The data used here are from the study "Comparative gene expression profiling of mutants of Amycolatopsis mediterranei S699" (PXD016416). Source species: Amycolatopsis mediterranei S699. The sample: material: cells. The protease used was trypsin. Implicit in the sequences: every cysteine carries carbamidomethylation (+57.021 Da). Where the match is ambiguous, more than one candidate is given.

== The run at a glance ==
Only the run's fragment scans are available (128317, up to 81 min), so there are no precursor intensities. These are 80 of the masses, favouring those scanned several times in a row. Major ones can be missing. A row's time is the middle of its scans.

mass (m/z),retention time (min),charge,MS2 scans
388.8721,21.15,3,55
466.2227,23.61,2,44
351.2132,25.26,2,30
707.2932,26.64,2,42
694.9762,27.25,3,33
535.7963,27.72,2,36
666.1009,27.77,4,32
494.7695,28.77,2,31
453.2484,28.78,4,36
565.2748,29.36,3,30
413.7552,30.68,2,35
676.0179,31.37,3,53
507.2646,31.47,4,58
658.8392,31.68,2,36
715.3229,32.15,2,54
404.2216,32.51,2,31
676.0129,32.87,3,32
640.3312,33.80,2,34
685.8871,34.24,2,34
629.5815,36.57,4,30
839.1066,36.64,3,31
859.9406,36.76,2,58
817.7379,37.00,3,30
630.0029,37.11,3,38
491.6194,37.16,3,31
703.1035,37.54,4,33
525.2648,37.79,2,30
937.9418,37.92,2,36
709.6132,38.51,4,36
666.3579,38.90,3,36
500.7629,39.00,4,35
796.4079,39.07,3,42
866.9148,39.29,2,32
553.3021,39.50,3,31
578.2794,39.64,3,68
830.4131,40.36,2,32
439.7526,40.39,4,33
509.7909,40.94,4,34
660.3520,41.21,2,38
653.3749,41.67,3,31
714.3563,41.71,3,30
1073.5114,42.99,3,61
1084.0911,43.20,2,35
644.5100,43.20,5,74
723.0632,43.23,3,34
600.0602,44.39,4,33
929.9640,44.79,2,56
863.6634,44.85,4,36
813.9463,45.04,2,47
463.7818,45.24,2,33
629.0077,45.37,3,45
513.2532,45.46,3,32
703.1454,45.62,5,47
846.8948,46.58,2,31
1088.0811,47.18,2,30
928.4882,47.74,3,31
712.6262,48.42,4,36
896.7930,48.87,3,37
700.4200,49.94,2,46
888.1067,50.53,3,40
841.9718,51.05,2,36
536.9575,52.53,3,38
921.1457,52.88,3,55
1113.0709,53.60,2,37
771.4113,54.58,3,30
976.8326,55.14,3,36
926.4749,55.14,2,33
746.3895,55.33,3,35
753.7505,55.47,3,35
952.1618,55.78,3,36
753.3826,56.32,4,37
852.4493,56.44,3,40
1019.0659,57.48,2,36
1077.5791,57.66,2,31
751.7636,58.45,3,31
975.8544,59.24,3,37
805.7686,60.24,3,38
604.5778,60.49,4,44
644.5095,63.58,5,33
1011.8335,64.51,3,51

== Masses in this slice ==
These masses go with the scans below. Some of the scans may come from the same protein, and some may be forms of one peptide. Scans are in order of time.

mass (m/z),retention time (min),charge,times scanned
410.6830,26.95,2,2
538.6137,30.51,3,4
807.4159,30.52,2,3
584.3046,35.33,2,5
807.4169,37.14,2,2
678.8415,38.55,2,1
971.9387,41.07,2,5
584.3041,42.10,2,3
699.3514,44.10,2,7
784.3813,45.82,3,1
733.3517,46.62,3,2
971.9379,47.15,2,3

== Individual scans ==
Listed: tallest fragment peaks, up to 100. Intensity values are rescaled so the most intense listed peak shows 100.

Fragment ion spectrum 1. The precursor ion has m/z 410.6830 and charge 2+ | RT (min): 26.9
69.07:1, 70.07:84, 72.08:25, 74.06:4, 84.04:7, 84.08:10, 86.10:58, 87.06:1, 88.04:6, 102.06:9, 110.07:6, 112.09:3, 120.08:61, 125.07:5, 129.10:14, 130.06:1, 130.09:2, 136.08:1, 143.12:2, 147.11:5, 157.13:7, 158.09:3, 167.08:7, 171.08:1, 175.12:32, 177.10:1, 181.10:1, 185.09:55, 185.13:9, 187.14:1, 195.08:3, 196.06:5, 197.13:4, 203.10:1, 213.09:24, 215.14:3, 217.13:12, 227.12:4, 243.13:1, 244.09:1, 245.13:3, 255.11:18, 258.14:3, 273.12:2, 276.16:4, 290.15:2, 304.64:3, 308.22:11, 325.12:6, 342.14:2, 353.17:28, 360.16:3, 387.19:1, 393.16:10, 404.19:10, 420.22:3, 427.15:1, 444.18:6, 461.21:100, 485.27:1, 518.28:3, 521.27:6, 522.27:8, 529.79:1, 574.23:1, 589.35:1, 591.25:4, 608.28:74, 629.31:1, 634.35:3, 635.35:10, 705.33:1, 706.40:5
Peak assignments: 461.21 (y4+) | 70.07 (immonium P) | 608.28 (y5+) | 120.08 (immonium F) | 185.09 (a2+) | 175.12 (y1+) | 353.17 (y6++) | 213.09 (b2+) | 217.13 (internal-PF-CO) | 404.19 (y3+) | 88.04 (a1+) | 444.18 (y4-NH3+) | 591.25 (y5-NH3+) | 304.64 (y5++) | 195.08 (b2-H2O+) | 112.09 (immonium R-NH3) | 360.16 (b3+) | 245.13 (internal-PF) | 158.09 (y1-NH3+) | 273.12 (y2-NH3+) | 290.15 (y2+) | 342.14 (b3-H2O+) | 87.06 (immonium N) | 705.33 (y6+)
Hits:
1. DPFGNDR	99%

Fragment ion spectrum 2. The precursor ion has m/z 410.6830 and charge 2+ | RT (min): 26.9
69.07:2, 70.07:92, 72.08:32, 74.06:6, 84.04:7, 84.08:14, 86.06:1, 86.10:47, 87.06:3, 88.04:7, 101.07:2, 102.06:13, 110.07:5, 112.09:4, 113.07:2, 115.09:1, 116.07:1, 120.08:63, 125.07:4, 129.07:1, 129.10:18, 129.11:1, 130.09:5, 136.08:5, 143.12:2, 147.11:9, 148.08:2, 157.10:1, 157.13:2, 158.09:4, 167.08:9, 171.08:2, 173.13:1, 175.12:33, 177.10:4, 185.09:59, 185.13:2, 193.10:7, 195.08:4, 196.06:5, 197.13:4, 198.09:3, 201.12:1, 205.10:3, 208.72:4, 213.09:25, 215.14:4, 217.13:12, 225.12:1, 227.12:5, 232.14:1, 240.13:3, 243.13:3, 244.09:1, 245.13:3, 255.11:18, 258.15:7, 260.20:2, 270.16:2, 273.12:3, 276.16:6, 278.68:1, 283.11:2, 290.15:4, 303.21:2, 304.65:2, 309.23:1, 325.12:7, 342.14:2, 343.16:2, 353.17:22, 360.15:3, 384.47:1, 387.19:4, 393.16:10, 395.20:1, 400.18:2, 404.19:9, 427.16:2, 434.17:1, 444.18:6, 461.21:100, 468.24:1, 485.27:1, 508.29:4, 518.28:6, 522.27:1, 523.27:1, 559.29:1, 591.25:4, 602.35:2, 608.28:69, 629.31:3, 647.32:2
The same precursor as scan 1 and at about the same time. The peaks in common include scan 1's b3+, y1+, y2+, y3+, y4+, y5+, y5++ and y6++.
Peak assignments: 461.21 (y4+) | 70.07 (immonium P) | 608.28 (y5+) | 120.08 (immonium F) | 185.09 (a2+) | 175.12 (y1+) | 213.09 (b2+) | 353.17 (y6++) | 217.13 (internal-PF-CO) | 404.19 (y3+) | 88.04 (a1+) | 444.18 (y4-NH3+) | 591.25 (y5-NH3+) | 177.10 (internal-FG-CO) | 112.09 (immonium R-NH3) | 158.09 (y1-NH3+) | 290.15 (y2+) | 195.08 (b2-H2O+) | 273.12 (y2-NH3+) | 245.13 (internal-PF) | 360.15 (b3+) | 205.10 (internal-FG) | 87.06 (immonium N) | 342.14 (b3-H2O+) | 304.65 (y5++) | 129.11 (immonium R) | 434.17 (internal-FGND)
Hits:
1. DPFGNDR	99%

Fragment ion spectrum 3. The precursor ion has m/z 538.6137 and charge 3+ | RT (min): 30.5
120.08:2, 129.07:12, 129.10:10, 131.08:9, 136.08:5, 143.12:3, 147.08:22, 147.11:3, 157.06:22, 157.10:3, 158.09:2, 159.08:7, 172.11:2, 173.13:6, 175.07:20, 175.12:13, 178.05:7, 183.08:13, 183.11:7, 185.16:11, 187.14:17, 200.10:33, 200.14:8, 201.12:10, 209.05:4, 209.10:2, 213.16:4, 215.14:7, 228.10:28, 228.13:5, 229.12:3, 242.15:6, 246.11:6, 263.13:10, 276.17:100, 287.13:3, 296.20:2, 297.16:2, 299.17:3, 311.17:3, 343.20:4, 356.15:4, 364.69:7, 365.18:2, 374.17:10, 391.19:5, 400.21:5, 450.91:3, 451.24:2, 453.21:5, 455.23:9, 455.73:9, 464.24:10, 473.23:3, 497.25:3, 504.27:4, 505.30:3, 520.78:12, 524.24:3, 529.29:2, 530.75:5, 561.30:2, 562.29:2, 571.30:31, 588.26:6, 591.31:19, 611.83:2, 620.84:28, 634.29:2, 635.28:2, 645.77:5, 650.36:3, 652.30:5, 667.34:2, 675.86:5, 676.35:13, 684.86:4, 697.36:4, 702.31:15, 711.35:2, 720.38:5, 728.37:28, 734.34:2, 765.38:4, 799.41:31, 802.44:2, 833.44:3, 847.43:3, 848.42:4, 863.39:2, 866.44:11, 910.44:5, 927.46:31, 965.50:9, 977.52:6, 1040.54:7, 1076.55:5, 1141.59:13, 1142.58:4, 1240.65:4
Peak assignments: 276.17 (y2+) | 200.10 (internal-AQ) | 799.41 (y7+) | 927.46 (y8+) | 571.30 (y10++) | 228.10 (b3-H2O+) | 620.84 (y11++) | 728.37 (y6+) | 147.08 (a2+) | 157.06 (b2-H2O+) | 175.07 (b2+) | 591.31 (y5+) | 187.14 (internal-TI-CO) | 676.35 (y12-NH3++) | 175.12 (y1+) | 1141.59 (y10+) | 520.78 (y9++) | 374.17 (b4+) | 201.12 (internal-VT) | 464.24 (y8++) | 131.08 (internal-SA-CO) | 455.73 (y8-NH3++) | 455.23 (b5-H2O+) | 200.14 (internal-QV-CO) | 215.14 (internal-TI) | 183.11 (internal-VT-H2O) | 159.08 (internal-SA) | 364.69 (y6++) | 246.11 (b3+) | 242.15 (internal-IQ) | 173.13 (internal-VT-CO) | 453.21 (internal-HSID) | 391.19 (y3+) | 400.21 (y7++) | 675.86 (y12-H2O++) | 228.13 (internal-QV) | 720.38 (y13++) | 910.44 (y8-NH3+) | 343.20 (internal-TIQ) | 504.27 (y4+) | 1240.65 (y11+) | 356.15 (b4-H2O+) | 684.86 (y12++) | 229.12 (internal-ID) | 287.13 (internal-SAQ) | 299.17 (internal-AQV) | 473.23 (b5+) | 562.29 (y10-H2O++) | 158.09 (y1-NH3+) | 172.11 (internal-AQ-CO) | 209.10 (internal-AH) | 611.83 (y11-H2O++)
Hits:
1. SSAQVTIQAHSIDTR	99%

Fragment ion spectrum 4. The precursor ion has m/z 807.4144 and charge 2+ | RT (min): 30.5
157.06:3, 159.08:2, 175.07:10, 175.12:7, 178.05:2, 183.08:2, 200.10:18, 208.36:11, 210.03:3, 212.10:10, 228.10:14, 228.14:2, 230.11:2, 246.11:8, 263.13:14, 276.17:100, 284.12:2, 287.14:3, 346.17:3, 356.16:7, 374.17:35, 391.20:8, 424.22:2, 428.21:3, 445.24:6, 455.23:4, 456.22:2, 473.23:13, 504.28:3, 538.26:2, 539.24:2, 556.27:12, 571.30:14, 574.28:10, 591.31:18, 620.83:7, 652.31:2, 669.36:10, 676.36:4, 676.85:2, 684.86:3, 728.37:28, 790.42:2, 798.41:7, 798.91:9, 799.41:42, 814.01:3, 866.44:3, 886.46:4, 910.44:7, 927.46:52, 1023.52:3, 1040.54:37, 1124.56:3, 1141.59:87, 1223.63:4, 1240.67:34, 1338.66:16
The same neutral mass as scan 3, at another charge and at about the same time. The peaks in common include that scan's y6+, y7+, y8+, y10+, y10++, y11+, y11++ and y12++.
Peak assignments: 276.17 (y2+) | 1141.59 (y10+) | 927.46 (y8+) | 799.41 (y7+) | 1040.54 (y9+) | 374.17 (b4+) | 1240.67 (y11+) | 728.37 (y6+) | 591.31 (y5+) | 200.10 (internal-AQ) | 1338.66 (b13+) | 228.10 (b3-H2O+) | 571.30 (y10++) | 473.23 (b5+) | 556.27 (b6-H2O+) | 574.28 (b6+) | 669.36 (b7-H2O+) | 175.07 (b2+) | 798.91 (parent-NH3++) | 391.20 (y3+) | 246.11 (b3+) | 910.44 (y8-NH3+) | 798.41 (parent-H2O++) | 620.83 (y11++) | 356.16 (b4-H2O+) | 175.12 (y1+) | 445.24 (a5+) | 676.36 (y12-NH3++) | 455.23 (b5-H2O+) | 886.46 (b9+) | 1223.63 (b12+) | 1023.52 (b10+) | 157.06 (b2-H2O+) | 504.28 (y4+) | 287.14 (internal-SAQ) | 1124.56 (y10-NH3+) | 684.86 (y12++) | 346.17 (a4+) | 228.14 (internal-QV) | 159.08 (internal-SA)
Hits:
1. SSAQVTIQAHSIDTR	99%

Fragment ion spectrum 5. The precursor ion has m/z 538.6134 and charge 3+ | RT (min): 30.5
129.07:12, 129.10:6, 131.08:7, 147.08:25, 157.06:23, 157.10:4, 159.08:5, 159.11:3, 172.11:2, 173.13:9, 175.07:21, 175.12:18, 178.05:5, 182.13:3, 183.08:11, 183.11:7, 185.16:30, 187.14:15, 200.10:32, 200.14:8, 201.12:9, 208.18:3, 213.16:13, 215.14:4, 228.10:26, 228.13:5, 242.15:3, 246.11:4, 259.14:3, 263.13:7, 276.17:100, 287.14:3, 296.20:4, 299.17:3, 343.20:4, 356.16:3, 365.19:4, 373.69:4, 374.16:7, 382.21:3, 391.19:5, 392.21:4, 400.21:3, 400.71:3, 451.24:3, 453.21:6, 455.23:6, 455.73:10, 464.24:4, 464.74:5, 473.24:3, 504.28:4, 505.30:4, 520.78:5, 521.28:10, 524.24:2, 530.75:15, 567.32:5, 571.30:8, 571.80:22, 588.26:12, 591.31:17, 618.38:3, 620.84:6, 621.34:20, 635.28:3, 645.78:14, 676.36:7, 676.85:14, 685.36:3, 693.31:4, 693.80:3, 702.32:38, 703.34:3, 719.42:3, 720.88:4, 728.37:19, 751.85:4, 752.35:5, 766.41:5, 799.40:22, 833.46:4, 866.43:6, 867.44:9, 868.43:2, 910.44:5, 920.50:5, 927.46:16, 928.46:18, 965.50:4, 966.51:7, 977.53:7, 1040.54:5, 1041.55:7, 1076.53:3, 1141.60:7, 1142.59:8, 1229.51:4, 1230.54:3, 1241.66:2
The same precursor as scan 3 and at about the same time. The peaks in common include that scan's y7+, y7++, y8+, y8++, y9++, y10+, y10++ and y11++.
Peak assignments: 276.17 (y2+) | 200.10 (internal-AQ) | 228.10 (b3-H2O+) | 147.08 (a2+) | 157.06 (b2-H2O+) | 799.40 (y7+) | 175.07 (b2+) | 728.37 (y6+) | 928.46 (y8+ isotope) | 175.12 (y1+) | 591.31 (y5+) | 927.46 (y8+) | 187.14 (internal-TI-CO) | 455.73 (y8-NH3++) | 201.12 (internal-VT) | 173.13 (internal-VT-CO) | 571.30 (y10++) | 200.14 (internal-QV-CO) | 131.08 (internal-SA-CO) | 183.11 (internal-VT-H2O) | 374.16 (b4+) | 1141.60 (y10+) | 676.36 (y12-NH3++) | 453.21 (internal-HSID) | 455.23 (b5-H2O+) | 620.84 (y11++) | 159.08 (internal-SA) | 1040.54 (y9+) | 520.78 (y9++) | 391.19 (y3+) | 228.13 (internal-QV) | 910.44 (y8-NH3+) | 246.11 (b3+) | 464.24 (y8++) | 215.14 (internal-TI) | 343.20 (internal-TIQ) | 504.28 (y4+) | 299.17 (internal-AQV) | 242.15 (internal-IQ) | 287.14 (internal-SAQ) | 400.21 (y7++) | 259.14 (y2-NH3+) | 356.16 (b4-H2O+) | 473.24 (b5+) | 172.11 (internal-AQ-CO)
Hits:
1. SSAQVTIQAHSIDTR	99%

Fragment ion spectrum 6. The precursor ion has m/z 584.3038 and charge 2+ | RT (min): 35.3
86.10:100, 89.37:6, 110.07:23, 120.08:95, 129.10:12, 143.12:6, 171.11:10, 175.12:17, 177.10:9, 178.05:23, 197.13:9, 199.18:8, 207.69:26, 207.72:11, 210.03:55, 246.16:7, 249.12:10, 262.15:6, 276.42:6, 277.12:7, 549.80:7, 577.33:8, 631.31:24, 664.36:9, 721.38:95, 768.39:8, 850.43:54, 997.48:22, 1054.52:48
Peak assignments: 86.10 (immonium L/I) | 721.38 (y7+) | 120.08 (immonium F) | 850.43 (y8+) | 1054.52 (y10+) | 997.48 (y9+) | 175.12 (y1+) | 171.11 (b2+) | 249.12 (internal-FE-CO) | 664.36 (y6+) | 577.33 (y5+) | 277.12 (internal-FE) | 143.12 (a2+) | 262.15 (y2+)
Hits:
1. IGFEGSTTISR	99%

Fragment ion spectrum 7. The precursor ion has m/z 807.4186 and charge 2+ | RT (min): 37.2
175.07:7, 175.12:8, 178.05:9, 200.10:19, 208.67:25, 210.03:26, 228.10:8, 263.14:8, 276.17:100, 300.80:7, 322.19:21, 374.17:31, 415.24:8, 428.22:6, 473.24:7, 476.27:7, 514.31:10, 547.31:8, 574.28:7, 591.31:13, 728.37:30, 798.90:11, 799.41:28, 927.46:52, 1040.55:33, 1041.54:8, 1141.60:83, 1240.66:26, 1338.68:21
Same neutral mass as scan 3, in a different charge state, but 7 min later. The peaks in common include scan 3's y1+, y2+, y5+, y6+, y7+, y8+, y10+ and y11+.
Peak assignments: 276.17 (y2+) | 1141.60 (y10+) | 927.46 (y8+) | 1040.55 (y9+) | 374.17 (b4+) | 728.37 (y6+) | 799.41 (y7+) | 1240.66 (y11+) | 1338.68 (b13+) | 200.10 (internal-AQ) | 591.31 (y5+) | 798.90 (parent-NH3++) | 175.12 (y1+) | 228.10 (b3-H2O+) | 574.28 (b6+) | 175.07 (b2+) | 473.24 (b5+)
Hits:
1. SSAQVTIQAHSIDTR	99%

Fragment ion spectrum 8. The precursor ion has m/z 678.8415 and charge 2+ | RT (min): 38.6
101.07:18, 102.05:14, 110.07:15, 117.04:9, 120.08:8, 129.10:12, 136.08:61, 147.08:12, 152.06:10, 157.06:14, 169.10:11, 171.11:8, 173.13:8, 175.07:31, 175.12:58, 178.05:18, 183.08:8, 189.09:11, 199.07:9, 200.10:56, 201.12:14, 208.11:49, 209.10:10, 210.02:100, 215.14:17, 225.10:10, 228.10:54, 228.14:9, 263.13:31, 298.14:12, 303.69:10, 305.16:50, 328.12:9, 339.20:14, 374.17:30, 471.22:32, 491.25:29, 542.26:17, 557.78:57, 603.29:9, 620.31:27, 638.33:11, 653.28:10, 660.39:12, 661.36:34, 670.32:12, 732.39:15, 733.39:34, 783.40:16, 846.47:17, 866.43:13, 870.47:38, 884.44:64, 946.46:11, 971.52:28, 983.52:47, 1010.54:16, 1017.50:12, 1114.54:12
Relative to scan 4, the neutral mass is about 257.15 Da lighter. The peaks in common include that scan's b2+ and b4+. Shifted by that mass: that scan's y6+ to 471.22 (y4+ here), y7+ to 542.26 (y5+ here), y8+ to 670.32 (y6+ here), y9+ to 783.40 (y7+ here), y10+ to 884.44 (y8+ here).
Peak assignments: 884.44 (y8+) | 228.10 (b3-H2O+) | 983.52 (y9+) | 471.22 (y4+) | 175.07 (b2+) | 374.17 (b4+) | 101.07 (immonium Q) | 542.26 (y5+) | 783.40 (y7+) | 110.07 (immonium H) | 157.06 (b2-H2O+) | 866.43 (y8-H2O+) | 670.32 (y6+) | 147.08 (a2+) | 653.28 (y6-NH3+)
Hits:
1. SSAQVTIQAHSID	99%

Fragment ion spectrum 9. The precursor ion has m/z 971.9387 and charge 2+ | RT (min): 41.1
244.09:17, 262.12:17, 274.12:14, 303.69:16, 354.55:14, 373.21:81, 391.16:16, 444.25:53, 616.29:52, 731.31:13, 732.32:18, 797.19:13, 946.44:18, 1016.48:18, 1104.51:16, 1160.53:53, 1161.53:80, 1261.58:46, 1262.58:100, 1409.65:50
Peak assignments: 373.21 (y3+) | 1160.53 (y12+) | 444.25 (y4+) | 616.29 (y6+) | 1261.58 (y13+) | 1016.48 (y10+) | 244.09 (internal-NE) | 391.16 (internal-FNE) | 274.12 (b3-H2O+) | 731.31 (y7+)
Hits:
1. GSFNEFTGSATIDGDAPEK	90%

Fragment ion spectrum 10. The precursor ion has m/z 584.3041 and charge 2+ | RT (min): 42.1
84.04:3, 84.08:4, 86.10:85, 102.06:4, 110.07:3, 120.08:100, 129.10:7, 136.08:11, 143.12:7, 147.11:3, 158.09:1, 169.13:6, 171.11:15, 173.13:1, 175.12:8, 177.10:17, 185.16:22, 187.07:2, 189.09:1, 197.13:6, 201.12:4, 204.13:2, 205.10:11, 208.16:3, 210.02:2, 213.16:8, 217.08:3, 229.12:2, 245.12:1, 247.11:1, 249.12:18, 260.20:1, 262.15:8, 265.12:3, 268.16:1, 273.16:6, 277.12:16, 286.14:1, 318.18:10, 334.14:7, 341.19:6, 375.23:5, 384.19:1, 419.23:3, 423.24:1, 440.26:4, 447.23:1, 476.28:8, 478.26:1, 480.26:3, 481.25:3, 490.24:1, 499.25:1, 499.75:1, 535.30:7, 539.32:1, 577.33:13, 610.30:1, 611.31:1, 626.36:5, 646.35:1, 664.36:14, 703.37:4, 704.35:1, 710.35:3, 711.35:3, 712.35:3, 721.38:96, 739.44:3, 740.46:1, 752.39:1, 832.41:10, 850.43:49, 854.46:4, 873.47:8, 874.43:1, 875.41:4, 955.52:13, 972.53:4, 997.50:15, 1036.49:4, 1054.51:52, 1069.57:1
Same precursor as scan 6, but 7 min later. The peaks in common include that scan's y1+, y2+, y5+, y6+, y7+, y8+, y9+ and y10+.
Peak assignments: 120.08 (immonium F) | 721.38 (y7+) | 86.10 (immonium L/I) | 1054.51 (y10+) | 850.43 (y8+) | 249.12 (internal-FE-CO) | 177.10 (internal-GF-CO) | 277.12 (internal-FE) | 171.11 (b2+) | 997.50 (y9+) | 664.36 (y6+) | 577.33 (y5+) | 205.10 (internal-GF) | 832.41 (y8-H2O+) | 318.18 (b3+) | 476.28 (y4+) | 175.12 (y1+) | 262.15 (y2+) | 334.14 (internal-GFE) | 143.12 (a2+) | 375.23 (y3+) | 1036.49 (y10-H2O+) | 201.12 (internal-IS) | 102.06 (immonium E) | 703.37 (y7-H2O+) | 419.23 (a4+) | 84.04 (immonium E-H2O) | 187.07 (internal-EG) | 173.13 (internal-IS-CO) | 245.12 (y2-NH3+) | 704.35 (y7-NH3+) | 490.24 (y9-H2O++) | 646.35 (y6-H2O+) | 447.23 (b4+) | 499.25 (y9++) | 158.09 (y1-NH3+) | 189.09 (internal-ST)
Hits:
1. IGFEGSTTISR	99%

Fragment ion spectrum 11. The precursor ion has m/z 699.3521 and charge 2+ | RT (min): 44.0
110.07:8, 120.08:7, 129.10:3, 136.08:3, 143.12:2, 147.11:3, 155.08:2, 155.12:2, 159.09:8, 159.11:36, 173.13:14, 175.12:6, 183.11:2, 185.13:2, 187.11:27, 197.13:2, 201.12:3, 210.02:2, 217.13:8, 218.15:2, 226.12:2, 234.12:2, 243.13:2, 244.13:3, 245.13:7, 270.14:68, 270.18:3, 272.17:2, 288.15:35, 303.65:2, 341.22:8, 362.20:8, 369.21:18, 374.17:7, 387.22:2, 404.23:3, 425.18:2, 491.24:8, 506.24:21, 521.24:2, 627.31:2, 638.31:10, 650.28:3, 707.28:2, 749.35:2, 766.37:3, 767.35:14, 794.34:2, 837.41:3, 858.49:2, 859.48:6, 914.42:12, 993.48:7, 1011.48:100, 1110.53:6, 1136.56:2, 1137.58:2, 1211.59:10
Peak assignments: 1011.48 (y9+) | 270.14 (b3-H2O+) | 159.11 (a2+) | 288.15 (b3+) | 187.11 (b2+) | 506.24 (y9++) | 369.21 (b4-H2O+) | 767.35 (y7+) | 914.42 (y8+) | 638.31 (y6+) | 1211.59 (y11+) | 362.20 (y4+) | 217.13 (internal-PF-CO) | 491.24 (y5+) | 120.08 (immonium F) | 374.17 (internal-PFE) | 245.13 (internal-PF) | 1110.53 (y10+) | 201.12 (y2-NH3+) | 129.10 (y1-H2O+) | 650.28 (internal-PFEFE) | 147.11 (y1+) | 749.35 (y7-H2O+) | 521.24 (internal-PFEF) | 387.22 (b4+) | 197.13 (internal-VP) | 218.15 (y2+)
Hits:
1. SVTVPFEFEGSAK	99%

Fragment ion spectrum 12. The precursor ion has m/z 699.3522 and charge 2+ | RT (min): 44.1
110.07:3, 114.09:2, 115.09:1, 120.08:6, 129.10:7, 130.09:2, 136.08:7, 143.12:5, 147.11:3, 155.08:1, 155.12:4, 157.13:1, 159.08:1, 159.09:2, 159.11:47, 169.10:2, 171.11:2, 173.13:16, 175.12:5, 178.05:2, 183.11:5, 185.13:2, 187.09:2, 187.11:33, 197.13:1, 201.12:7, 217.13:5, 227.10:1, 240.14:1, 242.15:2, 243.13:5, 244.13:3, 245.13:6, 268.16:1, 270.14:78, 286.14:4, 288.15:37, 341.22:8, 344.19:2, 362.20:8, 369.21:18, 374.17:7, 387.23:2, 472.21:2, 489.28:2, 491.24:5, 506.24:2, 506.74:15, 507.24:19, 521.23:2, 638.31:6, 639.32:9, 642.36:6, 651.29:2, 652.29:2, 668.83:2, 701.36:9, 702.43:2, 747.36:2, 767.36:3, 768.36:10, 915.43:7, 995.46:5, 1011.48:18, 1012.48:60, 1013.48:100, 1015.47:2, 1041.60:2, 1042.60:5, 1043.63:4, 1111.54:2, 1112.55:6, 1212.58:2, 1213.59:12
Same precursor as scan 11 and at about the same time. Shared peaks include scan 11's b4+, y1+, y4+, y5+, y6+, y7+, y9+ and y9++.
Peak assignments: 270.14 (b3-H2O+) | 159.11 (a2+) | 288.15 (b3+) | 187.11 (b2+) | 369.21 (b4-H2O+) | 1011.48 (y9+) | 362.20 (y4+) | 374.17 (internal-PFE) | 129.10 (y1-H2O+) | 201.12 (y2-NH3+) | 245.13 (internal-PF) | 638.31 (y6+) | 120.08 (immonium F) | 217.13 (internal-PF-CO) | 491.24 (y5+) | 767.36 (y7+) | 147.11 (y1+) | 387.23 (b4+) | 169.10 (b2-H2O+) | 344.19 (y4-H2O+) | 130.09 (y1-NH3+) | 506.24 (y9++) | 159.08 (internal-SA) | 197.13 (internal-VP)
Hits:
1. SVTVPFEFEGSAK	99%

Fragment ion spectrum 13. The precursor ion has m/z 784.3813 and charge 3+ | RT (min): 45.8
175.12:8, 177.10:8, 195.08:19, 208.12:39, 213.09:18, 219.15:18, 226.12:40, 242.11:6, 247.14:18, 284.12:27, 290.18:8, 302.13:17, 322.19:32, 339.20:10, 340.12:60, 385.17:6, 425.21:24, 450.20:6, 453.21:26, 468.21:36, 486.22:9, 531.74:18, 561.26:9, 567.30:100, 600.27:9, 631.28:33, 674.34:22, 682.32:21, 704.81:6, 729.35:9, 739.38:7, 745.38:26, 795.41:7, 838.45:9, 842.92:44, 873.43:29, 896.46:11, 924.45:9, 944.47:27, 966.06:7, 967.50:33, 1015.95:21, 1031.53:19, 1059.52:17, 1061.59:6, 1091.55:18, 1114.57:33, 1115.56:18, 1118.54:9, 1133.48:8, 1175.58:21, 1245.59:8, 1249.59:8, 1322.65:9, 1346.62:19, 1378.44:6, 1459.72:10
Peak assignments: 567.30 (y5+) | 842.92 (y15++) | 284.12 (b3-H2O+) | 682.32 (y6+) | 213.09 (b2-H2O+) | 302.13 (b3+) | 1059.52 (y9+) | 896.46 (y8+) | 1459.72 (y13+) | 339.20 (internal-PQL) | 486.22 (b5-H2O+) | 924.45 (y16++) | 1245.59 (y11+) | 175.12 (y1+) | 795.41 (y7+) | 385.17 (b4-H2O+)
Hits:
1. [Acetyl]-TSATTYPQLTGEYTIDPAHSR	90%

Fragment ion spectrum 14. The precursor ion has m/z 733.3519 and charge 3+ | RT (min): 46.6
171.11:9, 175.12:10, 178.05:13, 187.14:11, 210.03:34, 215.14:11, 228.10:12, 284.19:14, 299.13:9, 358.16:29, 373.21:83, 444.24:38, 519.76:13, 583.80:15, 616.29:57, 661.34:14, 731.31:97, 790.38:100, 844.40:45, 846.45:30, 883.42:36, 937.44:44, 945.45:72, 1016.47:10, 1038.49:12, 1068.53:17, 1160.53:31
Compared with scan 9, this peptide measures about 255.17 Da heavier. The peaks in common include that scan's y3+, y4+, y6+, y7+, y10+ and y12+.
Peak assignments: 790.38 (b7+) | 731.31 (y7+) | 373.21 (y3+) | 945.45 (y9+) | 616.29 (y6+) | 844.40 (y8+) | 937.44 (b8+) | 444.24 (y4+) | 1160.53 (y12+) | 661.34 (b6+) | 519.76 (b9++) | 1038.49 (b9+) | 215.14 (internal-TI) | 187.14 (internal-TI-CO) | 1016.47 (y10+)
Hits:
1. VRGSFNEFTGSATIDGDAPEK	99%

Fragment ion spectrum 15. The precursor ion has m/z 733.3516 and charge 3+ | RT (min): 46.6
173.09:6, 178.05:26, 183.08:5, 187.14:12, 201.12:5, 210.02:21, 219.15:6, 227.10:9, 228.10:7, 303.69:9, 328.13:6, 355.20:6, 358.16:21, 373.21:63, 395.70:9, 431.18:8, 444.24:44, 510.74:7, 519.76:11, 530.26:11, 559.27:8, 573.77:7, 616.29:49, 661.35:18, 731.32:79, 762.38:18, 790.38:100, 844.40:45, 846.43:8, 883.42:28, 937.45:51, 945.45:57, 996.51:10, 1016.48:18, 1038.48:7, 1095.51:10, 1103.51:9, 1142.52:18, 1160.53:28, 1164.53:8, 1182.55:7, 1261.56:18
Same precursor as scan 14 and at about the same time. The peaks in common include scan 14's y3+, y4+, y6+, y7+, y8+, y9+, y10+ and y12+.
Peak assignments: 790.38 (b7+) | 731.32 (y7+) | 373.21 (y3+) | 945.45 (y9+) | 937.45 (b8+) | 616.29 (y6+) | 844.40 (y8+) | 444.24 (y4+) | 1160.53 (y12+) | 1016.48 (y10+) | 762.38 (a7+) | 1142.52 (y12-H2O+) | 661.35 (b6+) | 519.76 (b9++) | 1095.51 (b10+) | 1103.51 (y11+) | 227.10 (internal-PE) | 395.70 (b7++) | 559.27 (y5+) | 1164.53 (b11-H2O+) | 1182.55 (b11+) | 510.74 (b9-H2O++) | 355.20 (y3-H2O+) | 173.09 (internal-AT)
Hits:
1. VRGSFNEFTGSATIDGDAPEK	99%

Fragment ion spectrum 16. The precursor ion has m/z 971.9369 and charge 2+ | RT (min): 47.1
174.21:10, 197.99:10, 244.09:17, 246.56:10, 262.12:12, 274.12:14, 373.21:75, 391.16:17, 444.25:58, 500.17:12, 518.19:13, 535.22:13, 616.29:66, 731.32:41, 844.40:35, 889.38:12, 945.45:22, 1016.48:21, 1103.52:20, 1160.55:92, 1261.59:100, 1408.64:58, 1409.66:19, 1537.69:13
Same precursor as scan 9, but 6 min later. The peaks in common include scan 9's y3+, y4+, y6+, y7+, y10+, y12+ and y13+.
Peak assignments: 1261.59 (y13+) | 1160.55 (y12+) | 373.21 (y3+) | 616.29 (y6+) | 444.25 (y4+) | 1408.64 (y14+) | 731.32 (y7+) | 844.40 (y8+) | 945.45 (y9+) | 1016.48 (y10+) | 1103.52 (y11+) | 244.09 (internal-NE) | 391.16 (internal-FNE) | 274.12 (b3-H2O+) | 1537.69 (y15+) | 518.19 (b5-NH3+) | 535.22 (b5+) | 262.12 (internal-FN)
Hits:
1. GSFNEFTGSATIDGDAPEK	99%

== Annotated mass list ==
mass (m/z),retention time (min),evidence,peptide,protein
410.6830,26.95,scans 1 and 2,DPFGNDR,YceI-like protein (A0A9R0U9P0)
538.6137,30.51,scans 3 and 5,SSAQVTIQAHSIDTR,YceI-like protein (A0A9R0U9P0)
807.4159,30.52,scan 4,SSAQVTIQAHSIDTR,YceI-like protein (A0A9R0U9P0)
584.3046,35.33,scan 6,IGFEGSTTISR,YceI-like protein (A0A9R0U9P0)
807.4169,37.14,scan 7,SSAQVTIQAHSIDTR,YceI-like protein (A0A9R0U9P0)
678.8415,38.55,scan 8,SSAQVTIQAHSID,YceI-like protein (A0A9R0U9P0)
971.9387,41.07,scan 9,GSFNEFTGSATIDGDAPEK,YceI-like protein (A0A9R0U9P0)
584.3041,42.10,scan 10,IGFEGSTTISR,YceI-like protein (A0A9R0U9P0)
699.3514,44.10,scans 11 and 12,SVTVPFEFEGSAK,YceI-like protein (A0A9R0U9P0)
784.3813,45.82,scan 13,[Acetyl]-TSATTYPQLTGEYTIDPAHSR,YceI-like protein (A0A9R0U9P0)
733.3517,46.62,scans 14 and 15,VRGSFNEFTGSATIDGDAPEK,YceI-like protein (A0A9R0U9P0)
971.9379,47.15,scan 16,GSFNEFTGSATIDGDAPEK,YceI-like protein (A0A9R0U9P0)

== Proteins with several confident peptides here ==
- Scans 1, 2, 3, 4, 5, 6, 7, 8, 9, 10, 11, 12, 13, 14, 15 and 16: 8 peptides of YceI-like protein (RAM_22100, A0A9R0U9P0). These scans cover residues 2-22, 35-70 and 121-151 of its 185 residues.